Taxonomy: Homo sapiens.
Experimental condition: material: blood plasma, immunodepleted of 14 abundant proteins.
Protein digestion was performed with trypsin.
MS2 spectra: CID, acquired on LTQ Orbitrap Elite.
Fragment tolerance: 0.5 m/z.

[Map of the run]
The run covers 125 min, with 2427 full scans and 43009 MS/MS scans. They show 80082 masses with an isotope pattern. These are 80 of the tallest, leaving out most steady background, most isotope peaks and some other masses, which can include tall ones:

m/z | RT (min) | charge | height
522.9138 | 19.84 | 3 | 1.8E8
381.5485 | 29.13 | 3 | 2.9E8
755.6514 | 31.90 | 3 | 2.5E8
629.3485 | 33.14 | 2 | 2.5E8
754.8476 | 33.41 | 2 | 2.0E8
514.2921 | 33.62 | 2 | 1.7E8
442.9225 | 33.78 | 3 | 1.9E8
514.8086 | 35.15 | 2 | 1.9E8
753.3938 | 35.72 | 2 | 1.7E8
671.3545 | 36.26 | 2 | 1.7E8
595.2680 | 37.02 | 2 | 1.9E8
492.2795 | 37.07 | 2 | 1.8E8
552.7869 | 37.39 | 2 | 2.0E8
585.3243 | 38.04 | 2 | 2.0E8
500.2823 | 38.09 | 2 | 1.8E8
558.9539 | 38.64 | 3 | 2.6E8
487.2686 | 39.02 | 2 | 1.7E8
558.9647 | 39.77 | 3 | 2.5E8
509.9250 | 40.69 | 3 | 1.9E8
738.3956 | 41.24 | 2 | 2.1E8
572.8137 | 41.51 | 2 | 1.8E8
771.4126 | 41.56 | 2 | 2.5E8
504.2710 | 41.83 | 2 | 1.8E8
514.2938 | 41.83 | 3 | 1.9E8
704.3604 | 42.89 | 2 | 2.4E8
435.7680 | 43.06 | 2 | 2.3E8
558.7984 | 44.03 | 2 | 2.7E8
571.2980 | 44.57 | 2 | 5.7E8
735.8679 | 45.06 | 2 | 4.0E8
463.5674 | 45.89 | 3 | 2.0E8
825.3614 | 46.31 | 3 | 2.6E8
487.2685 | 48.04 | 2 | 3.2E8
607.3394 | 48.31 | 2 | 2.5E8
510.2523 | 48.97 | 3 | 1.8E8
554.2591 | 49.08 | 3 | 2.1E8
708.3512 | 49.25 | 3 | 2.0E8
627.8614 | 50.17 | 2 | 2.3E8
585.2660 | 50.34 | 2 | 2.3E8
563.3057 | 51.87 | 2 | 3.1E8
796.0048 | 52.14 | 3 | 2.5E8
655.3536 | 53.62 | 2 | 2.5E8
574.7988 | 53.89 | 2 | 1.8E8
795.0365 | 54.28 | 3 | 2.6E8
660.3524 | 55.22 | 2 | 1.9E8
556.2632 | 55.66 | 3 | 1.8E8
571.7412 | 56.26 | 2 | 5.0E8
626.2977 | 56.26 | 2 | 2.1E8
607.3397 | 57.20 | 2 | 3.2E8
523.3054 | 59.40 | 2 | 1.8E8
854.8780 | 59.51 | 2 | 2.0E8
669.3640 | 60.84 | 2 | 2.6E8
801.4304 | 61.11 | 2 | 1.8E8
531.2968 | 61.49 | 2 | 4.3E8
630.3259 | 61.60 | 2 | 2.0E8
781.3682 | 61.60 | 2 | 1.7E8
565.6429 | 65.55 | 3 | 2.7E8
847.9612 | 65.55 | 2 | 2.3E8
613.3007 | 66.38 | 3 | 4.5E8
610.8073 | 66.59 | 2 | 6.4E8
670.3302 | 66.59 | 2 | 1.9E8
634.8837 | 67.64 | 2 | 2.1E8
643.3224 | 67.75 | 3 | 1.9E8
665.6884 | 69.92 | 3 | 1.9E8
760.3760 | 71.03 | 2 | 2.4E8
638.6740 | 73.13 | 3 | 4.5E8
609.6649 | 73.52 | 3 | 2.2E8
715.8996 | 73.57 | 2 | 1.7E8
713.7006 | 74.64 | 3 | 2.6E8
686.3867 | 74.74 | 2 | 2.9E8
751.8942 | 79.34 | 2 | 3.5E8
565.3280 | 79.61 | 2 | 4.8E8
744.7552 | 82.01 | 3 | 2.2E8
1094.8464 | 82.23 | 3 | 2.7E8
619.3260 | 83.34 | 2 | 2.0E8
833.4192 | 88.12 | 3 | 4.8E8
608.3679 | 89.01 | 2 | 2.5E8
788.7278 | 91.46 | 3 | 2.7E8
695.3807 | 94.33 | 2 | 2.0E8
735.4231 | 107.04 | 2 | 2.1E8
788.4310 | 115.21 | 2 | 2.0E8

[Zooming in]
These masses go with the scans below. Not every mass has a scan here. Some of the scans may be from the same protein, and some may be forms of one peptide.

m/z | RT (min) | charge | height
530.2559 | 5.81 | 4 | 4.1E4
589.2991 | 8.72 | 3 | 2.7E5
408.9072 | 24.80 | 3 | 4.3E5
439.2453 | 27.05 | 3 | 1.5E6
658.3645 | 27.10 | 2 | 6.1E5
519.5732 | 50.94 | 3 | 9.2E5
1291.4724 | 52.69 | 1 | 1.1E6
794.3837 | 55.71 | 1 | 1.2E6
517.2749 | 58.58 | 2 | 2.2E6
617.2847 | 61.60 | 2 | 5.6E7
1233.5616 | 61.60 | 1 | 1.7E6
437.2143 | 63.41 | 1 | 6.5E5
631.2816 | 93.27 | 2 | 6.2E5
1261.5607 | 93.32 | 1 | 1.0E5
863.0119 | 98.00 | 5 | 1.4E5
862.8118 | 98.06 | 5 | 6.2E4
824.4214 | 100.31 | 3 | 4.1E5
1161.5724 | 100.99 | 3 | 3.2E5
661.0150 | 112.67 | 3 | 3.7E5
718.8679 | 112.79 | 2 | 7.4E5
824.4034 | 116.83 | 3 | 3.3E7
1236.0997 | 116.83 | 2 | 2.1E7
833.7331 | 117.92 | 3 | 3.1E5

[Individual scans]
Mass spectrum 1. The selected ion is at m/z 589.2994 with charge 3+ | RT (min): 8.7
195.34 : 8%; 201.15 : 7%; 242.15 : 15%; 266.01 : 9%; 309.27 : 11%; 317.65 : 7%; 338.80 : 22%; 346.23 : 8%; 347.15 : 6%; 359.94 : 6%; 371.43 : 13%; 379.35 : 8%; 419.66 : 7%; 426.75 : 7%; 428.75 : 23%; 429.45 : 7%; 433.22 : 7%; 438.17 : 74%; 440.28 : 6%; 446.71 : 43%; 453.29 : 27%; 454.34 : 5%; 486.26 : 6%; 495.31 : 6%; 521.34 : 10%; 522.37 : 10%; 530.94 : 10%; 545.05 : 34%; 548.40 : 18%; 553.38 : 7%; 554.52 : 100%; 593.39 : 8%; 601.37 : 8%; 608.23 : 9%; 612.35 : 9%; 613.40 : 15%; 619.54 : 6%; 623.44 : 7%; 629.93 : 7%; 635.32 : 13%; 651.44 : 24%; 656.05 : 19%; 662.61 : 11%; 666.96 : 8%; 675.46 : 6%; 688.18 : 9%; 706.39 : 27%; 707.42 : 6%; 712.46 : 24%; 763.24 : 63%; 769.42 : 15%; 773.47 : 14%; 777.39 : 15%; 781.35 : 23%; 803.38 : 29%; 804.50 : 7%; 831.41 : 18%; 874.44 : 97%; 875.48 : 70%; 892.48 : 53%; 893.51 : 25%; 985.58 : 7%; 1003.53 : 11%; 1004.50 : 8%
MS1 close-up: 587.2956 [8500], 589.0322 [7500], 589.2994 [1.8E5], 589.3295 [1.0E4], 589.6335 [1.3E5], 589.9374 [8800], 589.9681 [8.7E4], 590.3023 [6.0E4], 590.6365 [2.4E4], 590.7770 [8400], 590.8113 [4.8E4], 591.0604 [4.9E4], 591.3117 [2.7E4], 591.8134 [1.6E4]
Peptide: (fo)-GRPPKAGAEPASEREVS
Reliability: medium
Protein: Isoform LMW of Kininogen-1 (KNG1, P01042-2) (or a close relative), if the peptide is right
Assignments: {"b2+": 242.15, "y8-H2O++": 428.75, "b9++": 446.71, "b10-H2O++": 486.26, "b10++": 495.31, "b11++": 530.94, "b16+++": 554.52, "b13-H2O++": 629.93, "b6+": 635.32, "b7-NH3+": 675.46, "y6+": 706.39, "y6+ isotope": 707.42, "y15++": 763.24, "y7+": 777.39, "b15++": 781.35, "b16++": 831.41, "y8+": 874.44, "y8+ isotope": 875.48, "b9+": 892.48, "b9+ isotope": 893.51, "y9+": 1003.53, "y9+ isotope": 1004.50}

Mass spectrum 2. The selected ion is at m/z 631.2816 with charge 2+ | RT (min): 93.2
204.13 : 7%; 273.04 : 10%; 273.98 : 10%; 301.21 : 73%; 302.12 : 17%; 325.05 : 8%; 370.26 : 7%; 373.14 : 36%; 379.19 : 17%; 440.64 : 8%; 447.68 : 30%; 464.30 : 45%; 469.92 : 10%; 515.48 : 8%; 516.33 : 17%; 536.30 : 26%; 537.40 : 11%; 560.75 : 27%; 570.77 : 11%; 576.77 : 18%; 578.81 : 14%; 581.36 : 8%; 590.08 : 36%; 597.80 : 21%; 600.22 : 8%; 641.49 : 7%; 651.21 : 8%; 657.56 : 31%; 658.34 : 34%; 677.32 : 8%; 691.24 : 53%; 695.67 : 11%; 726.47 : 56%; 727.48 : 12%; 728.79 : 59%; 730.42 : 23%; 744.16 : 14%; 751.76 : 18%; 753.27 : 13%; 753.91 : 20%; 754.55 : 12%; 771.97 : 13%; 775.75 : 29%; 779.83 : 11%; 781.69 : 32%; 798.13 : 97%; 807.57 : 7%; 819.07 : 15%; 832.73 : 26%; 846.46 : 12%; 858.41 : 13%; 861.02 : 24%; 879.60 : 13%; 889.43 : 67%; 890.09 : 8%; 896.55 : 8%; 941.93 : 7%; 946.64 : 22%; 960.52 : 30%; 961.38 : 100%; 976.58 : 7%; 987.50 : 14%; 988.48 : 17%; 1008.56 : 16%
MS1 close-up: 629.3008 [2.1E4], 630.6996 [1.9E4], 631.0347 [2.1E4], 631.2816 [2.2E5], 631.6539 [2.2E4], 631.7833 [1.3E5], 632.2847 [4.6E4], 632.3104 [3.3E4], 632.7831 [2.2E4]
Peptide: (fo)-C(cam)LAYDFYPGK
Reliability: fairly high
Protein: Zinc-alpha-2-glycoprotein (AZGP1, P25311)
Assignments: {"y2+": 204.13, "y3+": 301.21, "b2+": 302.12, "b3+": 373.14, "y4+": 464.30, "b4+": 536.30, "b5+": 651.21, "y6+": 726.47, "y6+ isotope": 727.48, "y7+": 889.43, "y8+": 960.52, "b7+": 961.38}

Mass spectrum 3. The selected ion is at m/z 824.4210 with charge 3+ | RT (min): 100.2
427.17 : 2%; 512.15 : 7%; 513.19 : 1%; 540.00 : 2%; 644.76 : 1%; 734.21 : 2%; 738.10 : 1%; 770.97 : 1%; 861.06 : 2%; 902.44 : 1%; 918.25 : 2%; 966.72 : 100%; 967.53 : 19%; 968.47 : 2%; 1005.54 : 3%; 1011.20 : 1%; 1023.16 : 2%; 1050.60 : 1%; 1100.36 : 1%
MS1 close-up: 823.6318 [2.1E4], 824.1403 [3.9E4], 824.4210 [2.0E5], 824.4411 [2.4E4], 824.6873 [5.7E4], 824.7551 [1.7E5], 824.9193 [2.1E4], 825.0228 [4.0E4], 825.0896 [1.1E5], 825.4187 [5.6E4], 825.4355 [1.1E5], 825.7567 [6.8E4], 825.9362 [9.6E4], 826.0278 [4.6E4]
Peptide: C(pyrocam)EGPIPDVTFELLREGETKAVK
Reliability: low
Protein: Alpha-1B-glycoprotein (A1BG, P04217), if the peptide is right
Assignments: {"a5+": 512.15, "y17++": 966.72}

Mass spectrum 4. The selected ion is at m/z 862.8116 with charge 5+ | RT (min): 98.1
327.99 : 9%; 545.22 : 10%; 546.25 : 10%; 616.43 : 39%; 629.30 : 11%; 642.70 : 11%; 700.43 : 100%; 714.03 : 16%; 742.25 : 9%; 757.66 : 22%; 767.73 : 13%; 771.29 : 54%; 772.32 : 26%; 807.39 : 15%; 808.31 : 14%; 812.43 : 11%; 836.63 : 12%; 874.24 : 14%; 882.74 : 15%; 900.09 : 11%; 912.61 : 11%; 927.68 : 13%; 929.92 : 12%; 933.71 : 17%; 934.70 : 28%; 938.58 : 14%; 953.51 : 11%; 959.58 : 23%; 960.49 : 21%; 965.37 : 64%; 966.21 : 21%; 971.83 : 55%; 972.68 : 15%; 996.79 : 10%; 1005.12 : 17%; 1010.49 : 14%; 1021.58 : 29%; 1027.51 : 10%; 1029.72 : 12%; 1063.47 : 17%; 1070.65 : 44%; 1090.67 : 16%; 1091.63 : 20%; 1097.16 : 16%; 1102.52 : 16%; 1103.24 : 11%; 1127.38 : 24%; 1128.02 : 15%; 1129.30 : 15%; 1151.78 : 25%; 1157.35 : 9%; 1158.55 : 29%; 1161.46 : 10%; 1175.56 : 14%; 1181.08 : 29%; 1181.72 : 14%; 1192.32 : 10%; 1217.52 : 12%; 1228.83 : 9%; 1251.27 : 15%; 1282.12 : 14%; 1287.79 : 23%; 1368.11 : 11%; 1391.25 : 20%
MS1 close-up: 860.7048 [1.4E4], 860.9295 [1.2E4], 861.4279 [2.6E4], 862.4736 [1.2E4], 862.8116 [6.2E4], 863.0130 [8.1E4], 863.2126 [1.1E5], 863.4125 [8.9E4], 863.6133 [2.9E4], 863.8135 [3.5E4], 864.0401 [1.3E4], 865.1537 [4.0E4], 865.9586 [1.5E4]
Peptide: YRLHDNQNGWSGDSAPVELILSDETLPAPEFSPEPESGR
Reliability: fairly high
Protein: Alpha-1B-glycoprotein (A1BG, P04217)
Assignments: {"y5+": 545.22, "y11++": 616.43, "y13++": 700.43, "y7+": 771.29, "y7+ isotope": 772.32, "b16++ or b24+++": 900.09, "b25+++": 933.71, "y19++": 1029.72, "b19++": 1070.65, "b20++": 1127.38, "b31+++": 1151.78}

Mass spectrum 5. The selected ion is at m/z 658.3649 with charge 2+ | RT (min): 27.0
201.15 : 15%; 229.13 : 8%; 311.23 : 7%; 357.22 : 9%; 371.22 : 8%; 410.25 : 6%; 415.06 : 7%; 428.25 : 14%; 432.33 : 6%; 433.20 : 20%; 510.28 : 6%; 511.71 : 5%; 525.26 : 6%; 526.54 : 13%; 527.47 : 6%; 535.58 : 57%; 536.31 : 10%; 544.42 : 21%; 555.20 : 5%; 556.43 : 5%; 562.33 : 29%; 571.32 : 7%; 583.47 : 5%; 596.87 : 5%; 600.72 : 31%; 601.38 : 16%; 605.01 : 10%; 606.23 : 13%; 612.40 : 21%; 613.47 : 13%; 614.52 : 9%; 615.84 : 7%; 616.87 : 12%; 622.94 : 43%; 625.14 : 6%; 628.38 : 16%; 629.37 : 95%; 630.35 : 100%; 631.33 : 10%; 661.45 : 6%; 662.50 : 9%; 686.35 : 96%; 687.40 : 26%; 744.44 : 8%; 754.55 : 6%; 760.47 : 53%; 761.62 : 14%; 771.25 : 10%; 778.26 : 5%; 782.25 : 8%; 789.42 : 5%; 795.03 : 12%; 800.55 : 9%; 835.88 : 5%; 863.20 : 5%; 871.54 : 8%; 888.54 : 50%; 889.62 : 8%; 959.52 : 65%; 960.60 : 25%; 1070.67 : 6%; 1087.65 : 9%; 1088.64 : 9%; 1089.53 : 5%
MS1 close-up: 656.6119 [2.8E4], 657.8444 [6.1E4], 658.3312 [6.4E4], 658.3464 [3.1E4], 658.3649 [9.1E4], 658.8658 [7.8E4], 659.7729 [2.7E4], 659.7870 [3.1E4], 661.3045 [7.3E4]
Peptide: DLQAQVVESAKK
Reliability: high
Protein: Immunoglobulin G-binding protein G (spg, P06654, Streptococcus sp.), a common contaminant
Assignments: {"a2+": 201.15, "b2+": 229.13, "b3+": 357.22, "b4-H2O+": 410.25, "b4+": 428.25, "y4+": 433.20, "y10++": 544.42, "b5+": 556.43, "y5+": 562.33, "y11++": 600.72, "y6+": 661.45, "b7+": 754.55, "y7+": 760.47, "y7+ isotope": 761.62, "y8-NH3+": 871.54, "y8+": 888.54, "y8+ isotope": 889.62, "y9+": 959.52, "y9+ isotope": 960.60, "y10-NH3+": 1070.67, "y10+": 1087.65}

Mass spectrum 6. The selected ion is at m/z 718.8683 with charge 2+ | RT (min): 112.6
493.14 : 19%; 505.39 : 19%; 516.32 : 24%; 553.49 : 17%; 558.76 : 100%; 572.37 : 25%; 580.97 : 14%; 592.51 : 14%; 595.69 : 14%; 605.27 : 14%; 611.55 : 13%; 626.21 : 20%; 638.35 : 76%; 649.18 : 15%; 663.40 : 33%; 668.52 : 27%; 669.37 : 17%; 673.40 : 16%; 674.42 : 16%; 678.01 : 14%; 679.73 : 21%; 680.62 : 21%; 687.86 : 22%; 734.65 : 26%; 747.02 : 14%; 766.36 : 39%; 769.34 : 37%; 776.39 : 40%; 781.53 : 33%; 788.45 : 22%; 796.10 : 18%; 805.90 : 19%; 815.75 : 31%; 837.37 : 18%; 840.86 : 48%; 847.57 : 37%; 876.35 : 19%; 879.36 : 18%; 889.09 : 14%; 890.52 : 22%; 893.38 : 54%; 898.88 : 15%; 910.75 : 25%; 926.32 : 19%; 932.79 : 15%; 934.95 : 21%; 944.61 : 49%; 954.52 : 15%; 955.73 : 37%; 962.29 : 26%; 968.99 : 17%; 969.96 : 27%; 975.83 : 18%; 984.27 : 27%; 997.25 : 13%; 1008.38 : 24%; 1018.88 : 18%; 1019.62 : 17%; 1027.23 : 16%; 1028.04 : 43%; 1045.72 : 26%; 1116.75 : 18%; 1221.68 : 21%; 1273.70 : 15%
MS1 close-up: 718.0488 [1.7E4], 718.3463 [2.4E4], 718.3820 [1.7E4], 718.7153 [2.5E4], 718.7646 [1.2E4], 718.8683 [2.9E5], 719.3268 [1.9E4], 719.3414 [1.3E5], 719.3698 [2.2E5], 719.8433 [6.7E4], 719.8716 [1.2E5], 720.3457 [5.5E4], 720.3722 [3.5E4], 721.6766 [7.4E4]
Peptide: (fo)-YSLTYIYTGLSK
Reliability: medium
Alternatives: YS(fo)LTYIYTGLSK (very low)
The site of the modification is ambiguous.
Protein: Zinc-alpha-2-glycoprotein (AZGP1, P25311)
Assignments (first sequence): {"b4+": 493.14, "y5+": 505.39, "b5-H2O+": 638.35, "y6+": 668.52, "b6+": 769.34, "y7+": 781.53, "y8+": 944.61, "y9+": 1045.72}

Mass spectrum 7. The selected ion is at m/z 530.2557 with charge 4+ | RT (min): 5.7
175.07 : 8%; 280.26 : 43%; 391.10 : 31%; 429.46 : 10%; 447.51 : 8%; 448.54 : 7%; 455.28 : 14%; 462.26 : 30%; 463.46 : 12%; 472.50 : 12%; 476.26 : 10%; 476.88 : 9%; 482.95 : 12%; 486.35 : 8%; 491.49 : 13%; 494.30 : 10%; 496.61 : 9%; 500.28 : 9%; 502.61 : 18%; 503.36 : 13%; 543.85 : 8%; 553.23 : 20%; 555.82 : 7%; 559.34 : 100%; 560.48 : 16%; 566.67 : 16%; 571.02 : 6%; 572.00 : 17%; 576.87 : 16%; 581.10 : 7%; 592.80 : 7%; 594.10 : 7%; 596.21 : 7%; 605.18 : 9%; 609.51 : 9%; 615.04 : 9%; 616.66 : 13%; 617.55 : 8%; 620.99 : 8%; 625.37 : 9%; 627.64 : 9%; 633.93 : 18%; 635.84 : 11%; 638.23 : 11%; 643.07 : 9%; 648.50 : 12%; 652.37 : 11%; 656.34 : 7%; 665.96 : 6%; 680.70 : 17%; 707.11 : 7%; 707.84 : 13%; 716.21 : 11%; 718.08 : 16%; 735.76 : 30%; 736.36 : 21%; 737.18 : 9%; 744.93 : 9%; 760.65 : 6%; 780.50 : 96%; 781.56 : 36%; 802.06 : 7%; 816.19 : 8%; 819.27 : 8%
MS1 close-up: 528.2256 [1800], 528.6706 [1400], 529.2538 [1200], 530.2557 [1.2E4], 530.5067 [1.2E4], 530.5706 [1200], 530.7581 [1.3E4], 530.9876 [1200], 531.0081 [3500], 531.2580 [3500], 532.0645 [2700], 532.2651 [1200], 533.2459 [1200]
Peptide: (fo)-SC(cam)EYKGRPPKAGAEPASER
Reliability: medium
Alternatives: S(fo)C(cam)EYKGRPPKAGAEPASER (very low)
The site of the modification is ambiguous.
Protein: Isoform LMW of Kininogen-1 (KNG1, P01042-2) (or a close relative)
Assignments (first sequence): {"y1+": 175.07, "y5++": 280.26, "y3+": 391.10, "b7++": 455.28, "y4+": 462.26, "y4+ isotope": 463.46, "y5+": 559.34, "y5+ isotope": 560.48, "b10++": 616.66, "b12++": 680.70, "b13++": 716.21, "b14++": 780.50}

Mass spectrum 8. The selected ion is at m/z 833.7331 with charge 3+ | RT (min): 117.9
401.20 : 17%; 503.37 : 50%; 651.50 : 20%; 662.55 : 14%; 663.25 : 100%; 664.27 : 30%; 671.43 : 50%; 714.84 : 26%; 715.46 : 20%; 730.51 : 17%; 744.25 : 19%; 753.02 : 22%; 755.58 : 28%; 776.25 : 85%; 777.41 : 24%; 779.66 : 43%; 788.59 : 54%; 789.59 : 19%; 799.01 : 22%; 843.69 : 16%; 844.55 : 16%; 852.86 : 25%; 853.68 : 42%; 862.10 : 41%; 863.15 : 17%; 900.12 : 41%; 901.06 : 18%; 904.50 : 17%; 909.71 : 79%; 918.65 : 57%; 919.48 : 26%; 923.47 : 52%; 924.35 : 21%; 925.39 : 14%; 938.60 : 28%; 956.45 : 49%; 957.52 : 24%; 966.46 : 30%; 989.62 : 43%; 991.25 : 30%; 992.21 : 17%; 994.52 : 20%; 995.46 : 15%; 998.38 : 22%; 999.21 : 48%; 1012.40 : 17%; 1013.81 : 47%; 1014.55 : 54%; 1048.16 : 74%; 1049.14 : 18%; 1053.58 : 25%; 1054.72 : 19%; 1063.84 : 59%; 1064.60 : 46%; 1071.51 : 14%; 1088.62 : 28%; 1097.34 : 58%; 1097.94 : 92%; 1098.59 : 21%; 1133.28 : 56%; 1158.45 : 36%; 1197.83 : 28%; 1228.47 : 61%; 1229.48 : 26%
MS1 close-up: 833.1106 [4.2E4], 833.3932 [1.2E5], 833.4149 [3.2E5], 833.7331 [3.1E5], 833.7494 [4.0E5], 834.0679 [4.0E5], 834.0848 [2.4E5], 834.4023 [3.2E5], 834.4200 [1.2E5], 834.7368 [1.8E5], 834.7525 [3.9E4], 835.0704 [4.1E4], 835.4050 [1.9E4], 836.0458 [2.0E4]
Peptide: (fo)-SWVPHTFESELSDPVELLVAES
Reliability: medium
Alternatives: S(fo)WVPHTFESELSDPVELLVAES (very low); SWVPHT(fo)FESELSDPVELLVAES (very low)
The site of the modification is ambiguous.
Protein: Alpha-1B-glycoprotein (A1BG, P04217)
Assignments (first sequence): {"b3+": 401.20, "b11++": 671.43, "b12++": 714.84, "y9+": 956.45, "y9+ isotope": 957.52, "b8+": 1012.40, "b18++": 1048.16, "y10-H2O+": 1053.58, "y10-H2O+ isotope": 1054.72, "y10+": 1071.51, "b19-H2O++": 1088.62, "b19++": 1097.94, "b20++": 1133.28, "y11+": 1158.45, "b21++": 1197.83, "b10+": 1228.47, "b10+ isotope": 1229.48}

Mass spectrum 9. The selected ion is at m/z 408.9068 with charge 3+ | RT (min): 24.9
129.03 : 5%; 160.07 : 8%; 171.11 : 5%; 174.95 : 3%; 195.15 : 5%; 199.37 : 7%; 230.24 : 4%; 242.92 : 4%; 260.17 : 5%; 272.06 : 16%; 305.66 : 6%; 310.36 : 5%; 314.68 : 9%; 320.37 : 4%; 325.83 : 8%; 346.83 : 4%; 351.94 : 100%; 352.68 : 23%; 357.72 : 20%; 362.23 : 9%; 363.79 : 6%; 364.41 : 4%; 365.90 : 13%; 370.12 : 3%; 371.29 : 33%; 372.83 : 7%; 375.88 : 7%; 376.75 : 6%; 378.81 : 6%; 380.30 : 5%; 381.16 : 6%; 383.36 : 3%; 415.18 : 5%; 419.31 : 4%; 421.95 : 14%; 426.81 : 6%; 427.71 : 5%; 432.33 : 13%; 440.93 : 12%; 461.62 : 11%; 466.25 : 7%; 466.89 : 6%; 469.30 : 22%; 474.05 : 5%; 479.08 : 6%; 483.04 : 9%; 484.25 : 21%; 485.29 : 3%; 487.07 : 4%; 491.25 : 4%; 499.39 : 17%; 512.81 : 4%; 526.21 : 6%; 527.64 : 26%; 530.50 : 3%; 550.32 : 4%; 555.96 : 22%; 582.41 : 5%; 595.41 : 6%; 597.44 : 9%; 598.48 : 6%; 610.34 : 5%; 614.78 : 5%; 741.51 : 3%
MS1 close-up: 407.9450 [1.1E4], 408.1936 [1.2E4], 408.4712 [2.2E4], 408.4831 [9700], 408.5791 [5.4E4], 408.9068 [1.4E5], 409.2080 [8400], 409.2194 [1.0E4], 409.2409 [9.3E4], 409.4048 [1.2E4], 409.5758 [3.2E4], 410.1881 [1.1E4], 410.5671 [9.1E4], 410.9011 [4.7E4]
Peptide: (fo)-RGEKELLVPR
Reliability: medium
Protein: Alpha-1B-glycoprotein (A1BG, P04217), if the peptide is right
Assignments: {"y2+": 272.06, "b5++": 314.68, "b6-H2O++": 362.23, "y6++": 363.79, "y3+ or b3+": 371.29, "y4+": 484.25, "y4+ isotope": 485.29, "b4+": 499.39, "y5+": 597.44, "b6+": 741.51}

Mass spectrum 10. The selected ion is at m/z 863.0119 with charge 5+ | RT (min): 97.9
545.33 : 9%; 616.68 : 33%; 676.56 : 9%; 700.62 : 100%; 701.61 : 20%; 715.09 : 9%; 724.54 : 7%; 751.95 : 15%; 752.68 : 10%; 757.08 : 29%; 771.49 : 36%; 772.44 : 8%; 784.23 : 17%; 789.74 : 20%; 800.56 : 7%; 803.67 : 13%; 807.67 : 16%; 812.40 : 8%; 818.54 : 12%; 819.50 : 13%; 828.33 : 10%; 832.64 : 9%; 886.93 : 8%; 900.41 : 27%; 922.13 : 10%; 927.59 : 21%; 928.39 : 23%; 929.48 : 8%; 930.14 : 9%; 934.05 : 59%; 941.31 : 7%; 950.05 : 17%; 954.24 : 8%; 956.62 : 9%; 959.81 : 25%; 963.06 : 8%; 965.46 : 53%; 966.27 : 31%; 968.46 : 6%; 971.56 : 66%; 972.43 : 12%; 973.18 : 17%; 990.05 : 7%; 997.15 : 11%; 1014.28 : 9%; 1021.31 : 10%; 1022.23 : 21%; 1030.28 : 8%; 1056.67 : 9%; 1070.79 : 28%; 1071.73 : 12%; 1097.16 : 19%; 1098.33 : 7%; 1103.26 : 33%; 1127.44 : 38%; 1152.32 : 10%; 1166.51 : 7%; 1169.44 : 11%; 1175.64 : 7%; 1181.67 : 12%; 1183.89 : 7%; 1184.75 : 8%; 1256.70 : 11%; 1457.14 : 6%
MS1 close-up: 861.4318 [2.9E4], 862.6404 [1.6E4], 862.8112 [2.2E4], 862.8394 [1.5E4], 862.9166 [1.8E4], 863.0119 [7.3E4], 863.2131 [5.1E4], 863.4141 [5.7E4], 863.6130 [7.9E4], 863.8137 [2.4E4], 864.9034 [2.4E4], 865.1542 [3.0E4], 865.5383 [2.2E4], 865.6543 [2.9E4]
Peptide: YRLHDNQN(deam)GWSGDSAPVELILSDETLPAPEFSPEPESGR
Reliability: low
Alternatives: YRLHDN(deam)QNGWSGDSAPVELILSDETLPAPEFSPEPESGR (very low); YRLHDNQNGWSGDSAPVELILSDETLPAPEFSPEPESGR selected as M+1 (very low); YRLHDNQ(deam)NGWSGDSAPVELILSDETLPAPEFSPEPESGR (very low)
Protein: Alpha-1B-glycoprotein (A1BG, P04217)
Assignments (first sequence): {"y5+": 545.33, "y11++": 616.68, "y13++": 700.62, "y14++": 757.08, "y7+": 771.49, "y7+ isotope": 772.44, "b16++ or b24+++": 900.41, "b7+": 927.59, "b25+++": 934.05, "b17++": 950.05, "b26+++": 971.56, "y18++": 973.18, "b30+++": 1103.26, "b20++": 1127.44, "b21++": 1183.89, "y23++": 1256.70, "b26++": 1457.14}

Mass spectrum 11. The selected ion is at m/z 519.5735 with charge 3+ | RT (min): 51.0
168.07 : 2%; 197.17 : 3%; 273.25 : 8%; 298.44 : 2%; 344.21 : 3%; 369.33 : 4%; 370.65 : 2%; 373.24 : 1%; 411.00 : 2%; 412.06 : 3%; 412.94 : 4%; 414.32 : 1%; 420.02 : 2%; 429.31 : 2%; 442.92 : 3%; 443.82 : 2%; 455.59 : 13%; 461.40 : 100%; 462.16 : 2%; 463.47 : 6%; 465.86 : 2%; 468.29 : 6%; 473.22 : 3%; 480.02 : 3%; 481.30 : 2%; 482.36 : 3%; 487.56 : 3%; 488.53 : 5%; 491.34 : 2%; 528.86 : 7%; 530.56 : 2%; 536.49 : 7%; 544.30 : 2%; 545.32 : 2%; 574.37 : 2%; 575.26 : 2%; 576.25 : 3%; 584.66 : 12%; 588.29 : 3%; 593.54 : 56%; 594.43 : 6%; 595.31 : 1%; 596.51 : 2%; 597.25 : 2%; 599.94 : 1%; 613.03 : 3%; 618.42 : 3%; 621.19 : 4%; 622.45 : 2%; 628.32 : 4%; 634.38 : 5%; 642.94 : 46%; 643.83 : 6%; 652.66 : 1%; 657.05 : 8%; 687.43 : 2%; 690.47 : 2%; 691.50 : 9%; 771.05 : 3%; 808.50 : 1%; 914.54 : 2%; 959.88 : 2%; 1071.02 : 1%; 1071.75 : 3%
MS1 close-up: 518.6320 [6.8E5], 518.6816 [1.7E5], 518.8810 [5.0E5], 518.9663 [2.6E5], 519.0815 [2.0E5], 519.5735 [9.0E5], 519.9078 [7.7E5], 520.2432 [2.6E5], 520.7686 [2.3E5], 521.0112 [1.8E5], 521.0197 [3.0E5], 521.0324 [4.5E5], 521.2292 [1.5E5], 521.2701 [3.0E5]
Peptide: (fo)-FPVEMTHNHNFR
Reliability: medium
Protein: Heparin cofactor 2 (SERPIND1, P05546), if the peptide is right
Assignments: {"b2+": 273.25, "y11+++": 461.40, "y7++": 463.47, "y8++": 528.86, "y9-H2O++ or y9-NH3++": 584.66, "y9++": 593.54, "b10++": 618.42, "y10++": 642.94, "y5+": 687.43, "y11++": 691.50}

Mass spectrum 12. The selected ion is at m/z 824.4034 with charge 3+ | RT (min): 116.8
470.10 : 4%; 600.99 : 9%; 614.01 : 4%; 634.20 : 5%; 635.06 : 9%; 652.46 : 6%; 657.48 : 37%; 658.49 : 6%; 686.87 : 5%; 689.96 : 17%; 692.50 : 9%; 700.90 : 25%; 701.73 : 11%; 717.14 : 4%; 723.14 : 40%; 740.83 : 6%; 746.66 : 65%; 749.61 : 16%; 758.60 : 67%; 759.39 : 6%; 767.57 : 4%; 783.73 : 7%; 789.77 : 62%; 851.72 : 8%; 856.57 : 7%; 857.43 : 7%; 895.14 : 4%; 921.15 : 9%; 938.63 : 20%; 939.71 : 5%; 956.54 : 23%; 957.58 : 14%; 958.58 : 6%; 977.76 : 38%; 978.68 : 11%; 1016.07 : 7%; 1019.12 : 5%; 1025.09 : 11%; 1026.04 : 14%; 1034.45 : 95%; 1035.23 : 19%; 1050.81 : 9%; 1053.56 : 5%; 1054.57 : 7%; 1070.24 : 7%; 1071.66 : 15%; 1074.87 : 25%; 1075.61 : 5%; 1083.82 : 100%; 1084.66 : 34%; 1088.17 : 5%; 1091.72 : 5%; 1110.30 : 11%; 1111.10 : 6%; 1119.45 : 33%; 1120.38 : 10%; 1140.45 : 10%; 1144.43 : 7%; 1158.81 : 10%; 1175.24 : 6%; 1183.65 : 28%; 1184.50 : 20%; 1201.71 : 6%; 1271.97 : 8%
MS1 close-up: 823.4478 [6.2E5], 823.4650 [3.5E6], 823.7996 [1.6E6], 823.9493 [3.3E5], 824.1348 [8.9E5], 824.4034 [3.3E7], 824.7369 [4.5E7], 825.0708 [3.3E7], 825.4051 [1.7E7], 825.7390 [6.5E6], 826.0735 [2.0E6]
Peptide: SWVPHTFESELSDPVELLVAES
Reliability: high
Protein: Alpha-1B-glycoprotein (A1BG, P04217)
Assignments: {"b10++": 600.99, "b11++": 657.48, "b12++": 700.90, "b13-H2O++": 749.61, "b13++": 758.60, "b15++": 856.57, "b16++": 921.15, "y9-H2O+": 938.63, "y9-H2O+ isotope": 939.71, "y9+": 956.54, "y9+ isotope": 957.58, "b17++": 977.76, "b18-H2O++": 1025.09, "b18++": 1034.45, "y10+ or b9+": 1071.66, "b19-H2O++": 1074.87, "b19++": 1083.82, "b20-H2O++": 1110.30, "b20++": 1119.45, "y11+": 1158.81, "b21++ or y21-H2O++": 1183.65, "y12+": 1271.97}

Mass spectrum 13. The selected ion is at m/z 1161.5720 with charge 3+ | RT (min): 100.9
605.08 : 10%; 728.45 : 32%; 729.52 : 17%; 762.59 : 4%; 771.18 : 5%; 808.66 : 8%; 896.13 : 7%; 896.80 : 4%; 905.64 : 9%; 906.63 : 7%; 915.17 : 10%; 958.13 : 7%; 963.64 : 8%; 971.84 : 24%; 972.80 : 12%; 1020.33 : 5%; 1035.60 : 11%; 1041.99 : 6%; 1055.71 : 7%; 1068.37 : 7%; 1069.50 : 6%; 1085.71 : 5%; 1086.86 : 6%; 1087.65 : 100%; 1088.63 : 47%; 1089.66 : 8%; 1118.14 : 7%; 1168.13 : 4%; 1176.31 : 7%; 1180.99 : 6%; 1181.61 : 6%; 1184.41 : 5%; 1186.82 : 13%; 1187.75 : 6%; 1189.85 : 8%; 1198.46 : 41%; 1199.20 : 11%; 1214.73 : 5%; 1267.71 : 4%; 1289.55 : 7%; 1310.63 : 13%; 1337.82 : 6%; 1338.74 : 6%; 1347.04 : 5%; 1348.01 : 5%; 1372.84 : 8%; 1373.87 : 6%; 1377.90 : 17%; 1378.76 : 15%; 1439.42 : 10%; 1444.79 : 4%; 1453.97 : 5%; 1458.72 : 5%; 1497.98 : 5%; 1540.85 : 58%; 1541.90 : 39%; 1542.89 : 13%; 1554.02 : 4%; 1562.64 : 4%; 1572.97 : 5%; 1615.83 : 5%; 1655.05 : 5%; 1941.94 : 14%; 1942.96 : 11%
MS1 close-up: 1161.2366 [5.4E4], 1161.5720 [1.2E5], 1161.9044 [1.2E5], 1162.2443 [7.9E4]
Peptide: YYYDGKDYIEFNKEIPAWVPFDPAAQITK selected as M+1
Reliability: low
Alternatives: YYYDGKDYIEFN(deam)KEIPAWVPFDPAAQITK (very low)
Protein: Zinc-alpha-2-glycoprotein (AZGP1, P25311)
Assignments (first sequence): {"y7+": 728.45, "y14++": 771.18, "b14++": 915.17, "b15++": 971.84, "b17++": 1055.71, "b8+": 1068.37, "y19++": 1086.86, "y10+": 1087.65, "y10+ isotope": 1088.63, "b9+": 1181.61, "y11+": 1186.82, "y11+ isotope": 1187.75, "b19++": 1198.46, "b10+": 1310.63, "y23-H2O++": 1337.82, "y12+": 1372.84, "y12+ isotope": 1373.87, "b22++": 1377.90, "y25++": 1439.42, "y14+": 1540.85, "y14+ isotope": 1541.90, "b15+": 1941.94, "b15+ isotope": 1942.96}

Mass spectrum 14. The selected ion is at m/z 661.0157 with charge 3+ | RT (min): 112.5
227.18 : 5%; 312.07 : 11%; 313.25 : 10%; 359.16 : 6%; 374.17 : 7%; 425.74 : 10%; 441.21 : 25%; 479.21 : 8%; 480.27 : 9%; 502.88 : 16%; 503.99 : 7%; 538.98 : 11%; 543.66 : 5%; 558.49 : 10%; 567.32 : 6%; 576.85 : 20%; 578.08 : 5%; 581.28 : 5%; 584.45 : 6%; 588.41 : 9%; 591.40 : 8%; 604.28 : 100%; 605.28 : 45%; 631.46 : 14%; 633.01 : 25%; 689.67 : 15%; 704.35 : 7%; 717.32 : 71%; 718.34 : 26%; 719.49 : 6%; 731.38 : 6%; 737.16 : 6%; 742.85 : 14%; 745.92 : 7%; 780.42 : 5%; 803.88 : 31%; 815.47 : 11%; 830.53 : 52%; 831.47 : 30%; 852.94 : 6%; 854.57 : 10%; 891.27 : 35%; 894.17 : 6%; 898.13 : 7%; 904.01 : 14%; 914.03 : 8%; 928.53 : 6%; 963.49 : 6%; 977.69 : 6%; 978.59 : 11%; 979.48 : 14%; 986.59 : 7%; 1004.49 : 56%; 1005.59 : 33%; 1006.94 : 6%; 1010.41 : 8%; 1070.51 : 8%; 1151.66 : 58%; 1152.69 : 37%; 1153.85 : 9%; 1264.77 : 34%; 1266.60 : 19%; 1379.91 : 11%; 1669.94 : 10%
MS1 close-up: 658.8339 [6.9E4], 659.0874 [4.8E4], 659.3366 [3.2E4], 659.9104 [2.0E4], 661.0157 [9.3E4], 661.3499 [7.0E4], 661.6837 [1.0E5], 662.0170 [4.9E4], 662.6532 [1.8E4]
Peptide: (fo)-FTVDRPFLFLIYEHR
Reliability: medium
Alternatives: FT(fo)VDRPFLFLIYEHR (very low)
The site of the modification is ambiguous.
Protein: Heparin cofactor 2 (SERPIND1, P05546)
Assignments (first sequence): {"y2+": 312.07, "y3+": 441.21, "y7-H2O++": 480.27, "b8++": 502.88, "b9-H2O++": 567.32, "y4+": 604.28, "y4+ isotope": 605.28, "b10++": 633.01, "b11++": 689.67, "y5+": 717.32, "y5+ isotope": 718.34, "y11++": 745.92, "y12++": 803.88, "y6+": 830.53, "y6+ isotope": 831.47, "y13++": 852.94, "b7+": 891.27, "y7+": 977.69, "b8-H2O+": 986.59, "b8+": 1004.49, "b8+ isotope": 1005.59, "b9+": 1151.66, "b9+ isotope": 1152.69, "b10+": 1264.77, "b13+": 1669.94}

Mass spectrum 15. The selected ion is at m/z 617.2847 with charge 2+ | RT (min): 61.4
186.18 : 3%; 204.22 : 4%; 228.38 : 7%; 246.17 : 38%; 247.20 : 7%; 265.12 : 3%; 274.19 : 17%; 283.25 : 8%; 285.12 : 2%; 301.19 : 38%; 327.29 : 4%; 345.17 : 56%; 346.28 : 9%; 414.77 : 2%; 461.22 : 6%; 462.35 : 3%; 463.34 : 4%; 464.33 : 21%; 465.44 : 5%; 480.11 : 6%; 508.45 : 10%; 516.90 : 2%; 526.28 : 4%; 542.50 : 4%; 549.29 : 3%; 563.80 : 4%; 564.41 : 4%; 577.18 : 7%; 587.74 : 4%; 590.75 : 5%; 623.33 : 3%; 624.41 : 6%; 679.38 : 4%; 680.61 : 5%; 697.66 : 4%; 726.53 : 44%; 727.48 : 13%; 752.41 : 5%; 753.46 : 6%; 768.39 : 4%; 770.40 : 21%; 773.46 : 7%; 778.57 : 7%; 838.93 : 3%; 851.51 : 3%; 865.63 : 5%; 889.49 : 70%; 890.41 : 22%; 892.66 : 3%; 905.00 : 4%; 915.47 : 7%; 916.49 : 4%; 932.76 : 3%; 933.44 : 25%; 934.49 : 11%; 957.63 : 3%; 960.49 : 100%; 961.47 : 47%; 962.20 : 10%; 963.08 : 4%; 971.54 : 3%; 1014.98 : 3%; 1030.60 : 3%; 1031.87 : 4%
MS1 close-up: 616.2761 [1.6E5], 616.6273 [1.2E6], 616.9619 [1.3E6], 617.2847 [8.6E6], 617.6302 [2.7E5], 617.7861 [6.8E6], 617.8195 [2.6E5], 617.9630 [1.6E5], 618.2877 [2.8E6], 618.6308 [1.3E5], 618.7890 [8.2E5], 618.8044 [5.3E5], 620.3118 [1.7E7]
Relative to scan 2, this peptide measures about 27.99 Da lighter. Shared peaks include scan 2's y2+, y3+, y4+, y6+, y7+ and y8+. Shifted by that mass: scan 2's b2+ to 274.19, b3+ to 345.17, b4+ to 508.45, b5+ to 623.33, b7+ to 933.44.
Peptide: C(cam)LAYDFYPGK
Reliability: high
Protein: Zinc-alpha-2-glycoprotein (AZGP1, P25311)
Assignments: {"y2-H2O+": 186.18, "y2+": 204.22, "a2+": 246.17, "b2+": 274.19, "y3-H2O+": 283.25, "y3+": 301.19, "b3-H2O+": 327.29, "b3+": 345.17, "y4+": 464.33, "y4+ isotope": 465.44, "b4+": 508.45, "b5+": 623.33, "y6+": 726.53, "y6+ isotope": 727.48, "b6-H2O+": 752.41, "b6+": 770.40, "y7+": 889.49, "y7+ isotope": 890.41, "b7-H2O+": 915.47, "b7-H2O+ isotope": 916.49, "b7+": 933.44, "b7+ isotope": 934.49, "y8+": 960.49, "y8+ isotope": 961.47, "b8+": 1030.60}

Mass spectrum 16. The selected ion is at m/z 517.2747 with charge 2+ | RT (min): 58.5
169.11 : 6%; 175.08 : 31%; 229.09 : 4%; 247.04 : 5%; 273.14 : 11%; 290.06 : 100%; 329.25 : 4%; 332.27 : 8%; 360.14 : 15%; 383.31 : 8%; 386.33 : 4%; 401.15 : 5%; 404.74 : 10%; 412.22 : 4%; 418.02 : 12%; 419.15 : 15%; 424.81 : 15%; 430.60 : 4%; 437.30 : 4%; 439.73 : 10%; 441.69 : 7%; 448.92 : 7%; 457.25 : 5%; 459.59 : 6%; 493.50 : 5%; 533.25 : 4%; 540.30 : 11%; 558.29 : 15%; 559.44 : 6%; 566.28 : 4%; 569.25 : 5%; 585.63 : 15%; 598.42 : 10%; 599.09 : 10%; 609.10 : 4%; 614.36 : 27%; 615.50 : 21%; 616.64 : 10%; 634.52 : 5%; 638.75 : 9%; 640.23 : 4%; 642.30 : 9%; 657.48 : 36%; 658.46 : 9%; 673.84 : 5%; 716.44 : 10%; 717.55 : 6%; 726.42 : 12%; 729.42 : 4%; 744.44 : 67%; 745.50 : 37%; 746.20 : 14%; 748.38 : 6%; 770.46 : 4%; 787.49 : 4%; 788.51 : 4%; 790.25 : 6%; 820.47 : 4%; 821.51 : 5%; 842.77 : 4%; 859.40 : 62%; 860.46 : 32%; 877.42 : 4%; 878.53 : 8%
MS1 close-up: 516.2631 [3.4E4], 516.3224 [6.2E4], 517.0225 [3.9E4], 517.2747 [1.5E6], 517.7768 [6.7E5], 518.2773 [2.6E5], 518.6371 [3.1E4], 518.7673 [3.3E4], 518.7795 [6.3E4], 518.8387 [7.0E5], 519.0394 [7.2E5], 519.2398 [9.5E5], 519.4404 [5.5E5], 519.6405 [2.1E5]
Peptide: (fo)-FALVREDR
Reliability: fairly high
Protein: Alpha-1B-glycoprotein (A1BG, P04217)
Assignments: {"y1+": 175.08, "b2-H2O+": 229.09, "b2+": 247.04, "y2-NH3+": 273.14, "y2+": 290.06, "a3+": 332.27, "b3+": 360.14, "y3-H2O+": 401.15, "y3+": 419.15, "y4-NH3+": 558.29, "y4-NH3+ isotope": 559.44, "b6-H2O+": 726.42, "b6+": 744.44, "b6+ isotope": 745.50, "y6-NH3+": 770.46, "y6+": 787.49, "b7+": 859.40, "b7+ isotope": 860.46}

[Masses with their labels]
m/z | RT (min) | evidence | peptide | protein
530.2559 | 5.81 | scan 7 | (fo)-SC(cam)EYKGRPPKAGAEPASER (site uncertain) | KNG1 (or a close relative)
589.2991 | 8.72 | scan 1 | (fo)-GRPPKAGAEPASEREVS (uncertain) | KNG1 (or a close relative), if the peptide is right
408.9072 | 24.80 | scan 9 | (fo)-RGEKELLVPR (uncertain) | A1BG, if the peptide is right
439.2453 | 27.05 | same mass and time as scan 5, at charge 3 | DLQAQVVESAKK | spg of Streptococcus sp., a contaminant
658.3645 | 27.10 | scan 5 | DLQAQVVESAKK | spg of Streptococcus sp., a contaminant
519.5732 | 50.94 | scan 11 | (fo)-FPVEMTHNHNFR (uncertain) | SERPIND1, if the peptide is right
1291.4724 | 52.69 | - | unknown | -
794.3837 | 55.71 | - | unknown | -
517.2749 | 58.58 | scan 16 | (fo)-FALVREDR | A1BG
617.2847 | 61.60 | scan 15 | C(cam)LAYDFYPGK | AZGP1
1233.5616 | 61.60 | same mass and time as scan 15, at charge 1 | C(cam)LAYDFYPGK | AZGP1
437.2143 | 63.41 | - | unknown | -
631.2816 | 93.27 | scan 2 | (fo)-C(cam)LAYDFYPGK | AZGP1
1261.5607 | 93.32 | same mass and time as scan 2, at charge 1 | (fo)-C(cam)LAYDFYPGK | AZGP1
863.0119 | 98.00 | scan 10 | YRLHDNQN(deam)GWSGDSAPVELILSDETLPAPEFSPEPESGR (modification uncertain) | A1BG
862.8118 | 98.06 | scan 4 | YRLHDNQNGWSGDSAPVELILSDETLPAPEFSPEPESGR | A1BG
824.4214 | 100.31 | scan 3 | C(pyrocam)EGPIPDVTFELLREGETKAVK (only a guess) | A1BG, if the peptide is right
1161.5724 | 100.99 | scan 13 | YYYDGKDYIEFNKEIPAWVPFDPAAQITK selected as M+1 (modification uncertain) | AZGP1
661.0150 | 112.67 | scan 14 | (fo)-FTVDRPFLFLIYEHR (site uncertain) | SERPIND1
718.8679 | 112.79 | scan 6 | (fo)-YSLTYIYTGLSK (site uncertain) | AZGP1
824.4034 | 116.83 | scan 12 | SWVPHTFESELSDPVELLVAES | A1BG
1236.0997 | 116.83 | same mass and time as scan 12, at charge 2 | SWVPHTFESELSDPVELLVAES | A1BG
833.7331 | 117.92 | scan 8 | (fo)-SWVPHTFESELSDPVELLVAES (site uncertain) | A1BG

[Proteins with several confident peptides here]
- Scans 2, 6, 13 and 15: 3 peptides of Zinc-alpha-2-glycoprotein (AZGP1, P25311). These scans cover residues 28-39, 137-165 and 225-234 of its 298 residues.
- Scans 4, 8, 10, 12 and 16: 3 peptides of Alpha-1B-glycoprotein (A1BG, P04217). These scans cover residues 281-319, 334-341 and 474-495 of its 495 residues. Scans 3 and 9 may belong here too.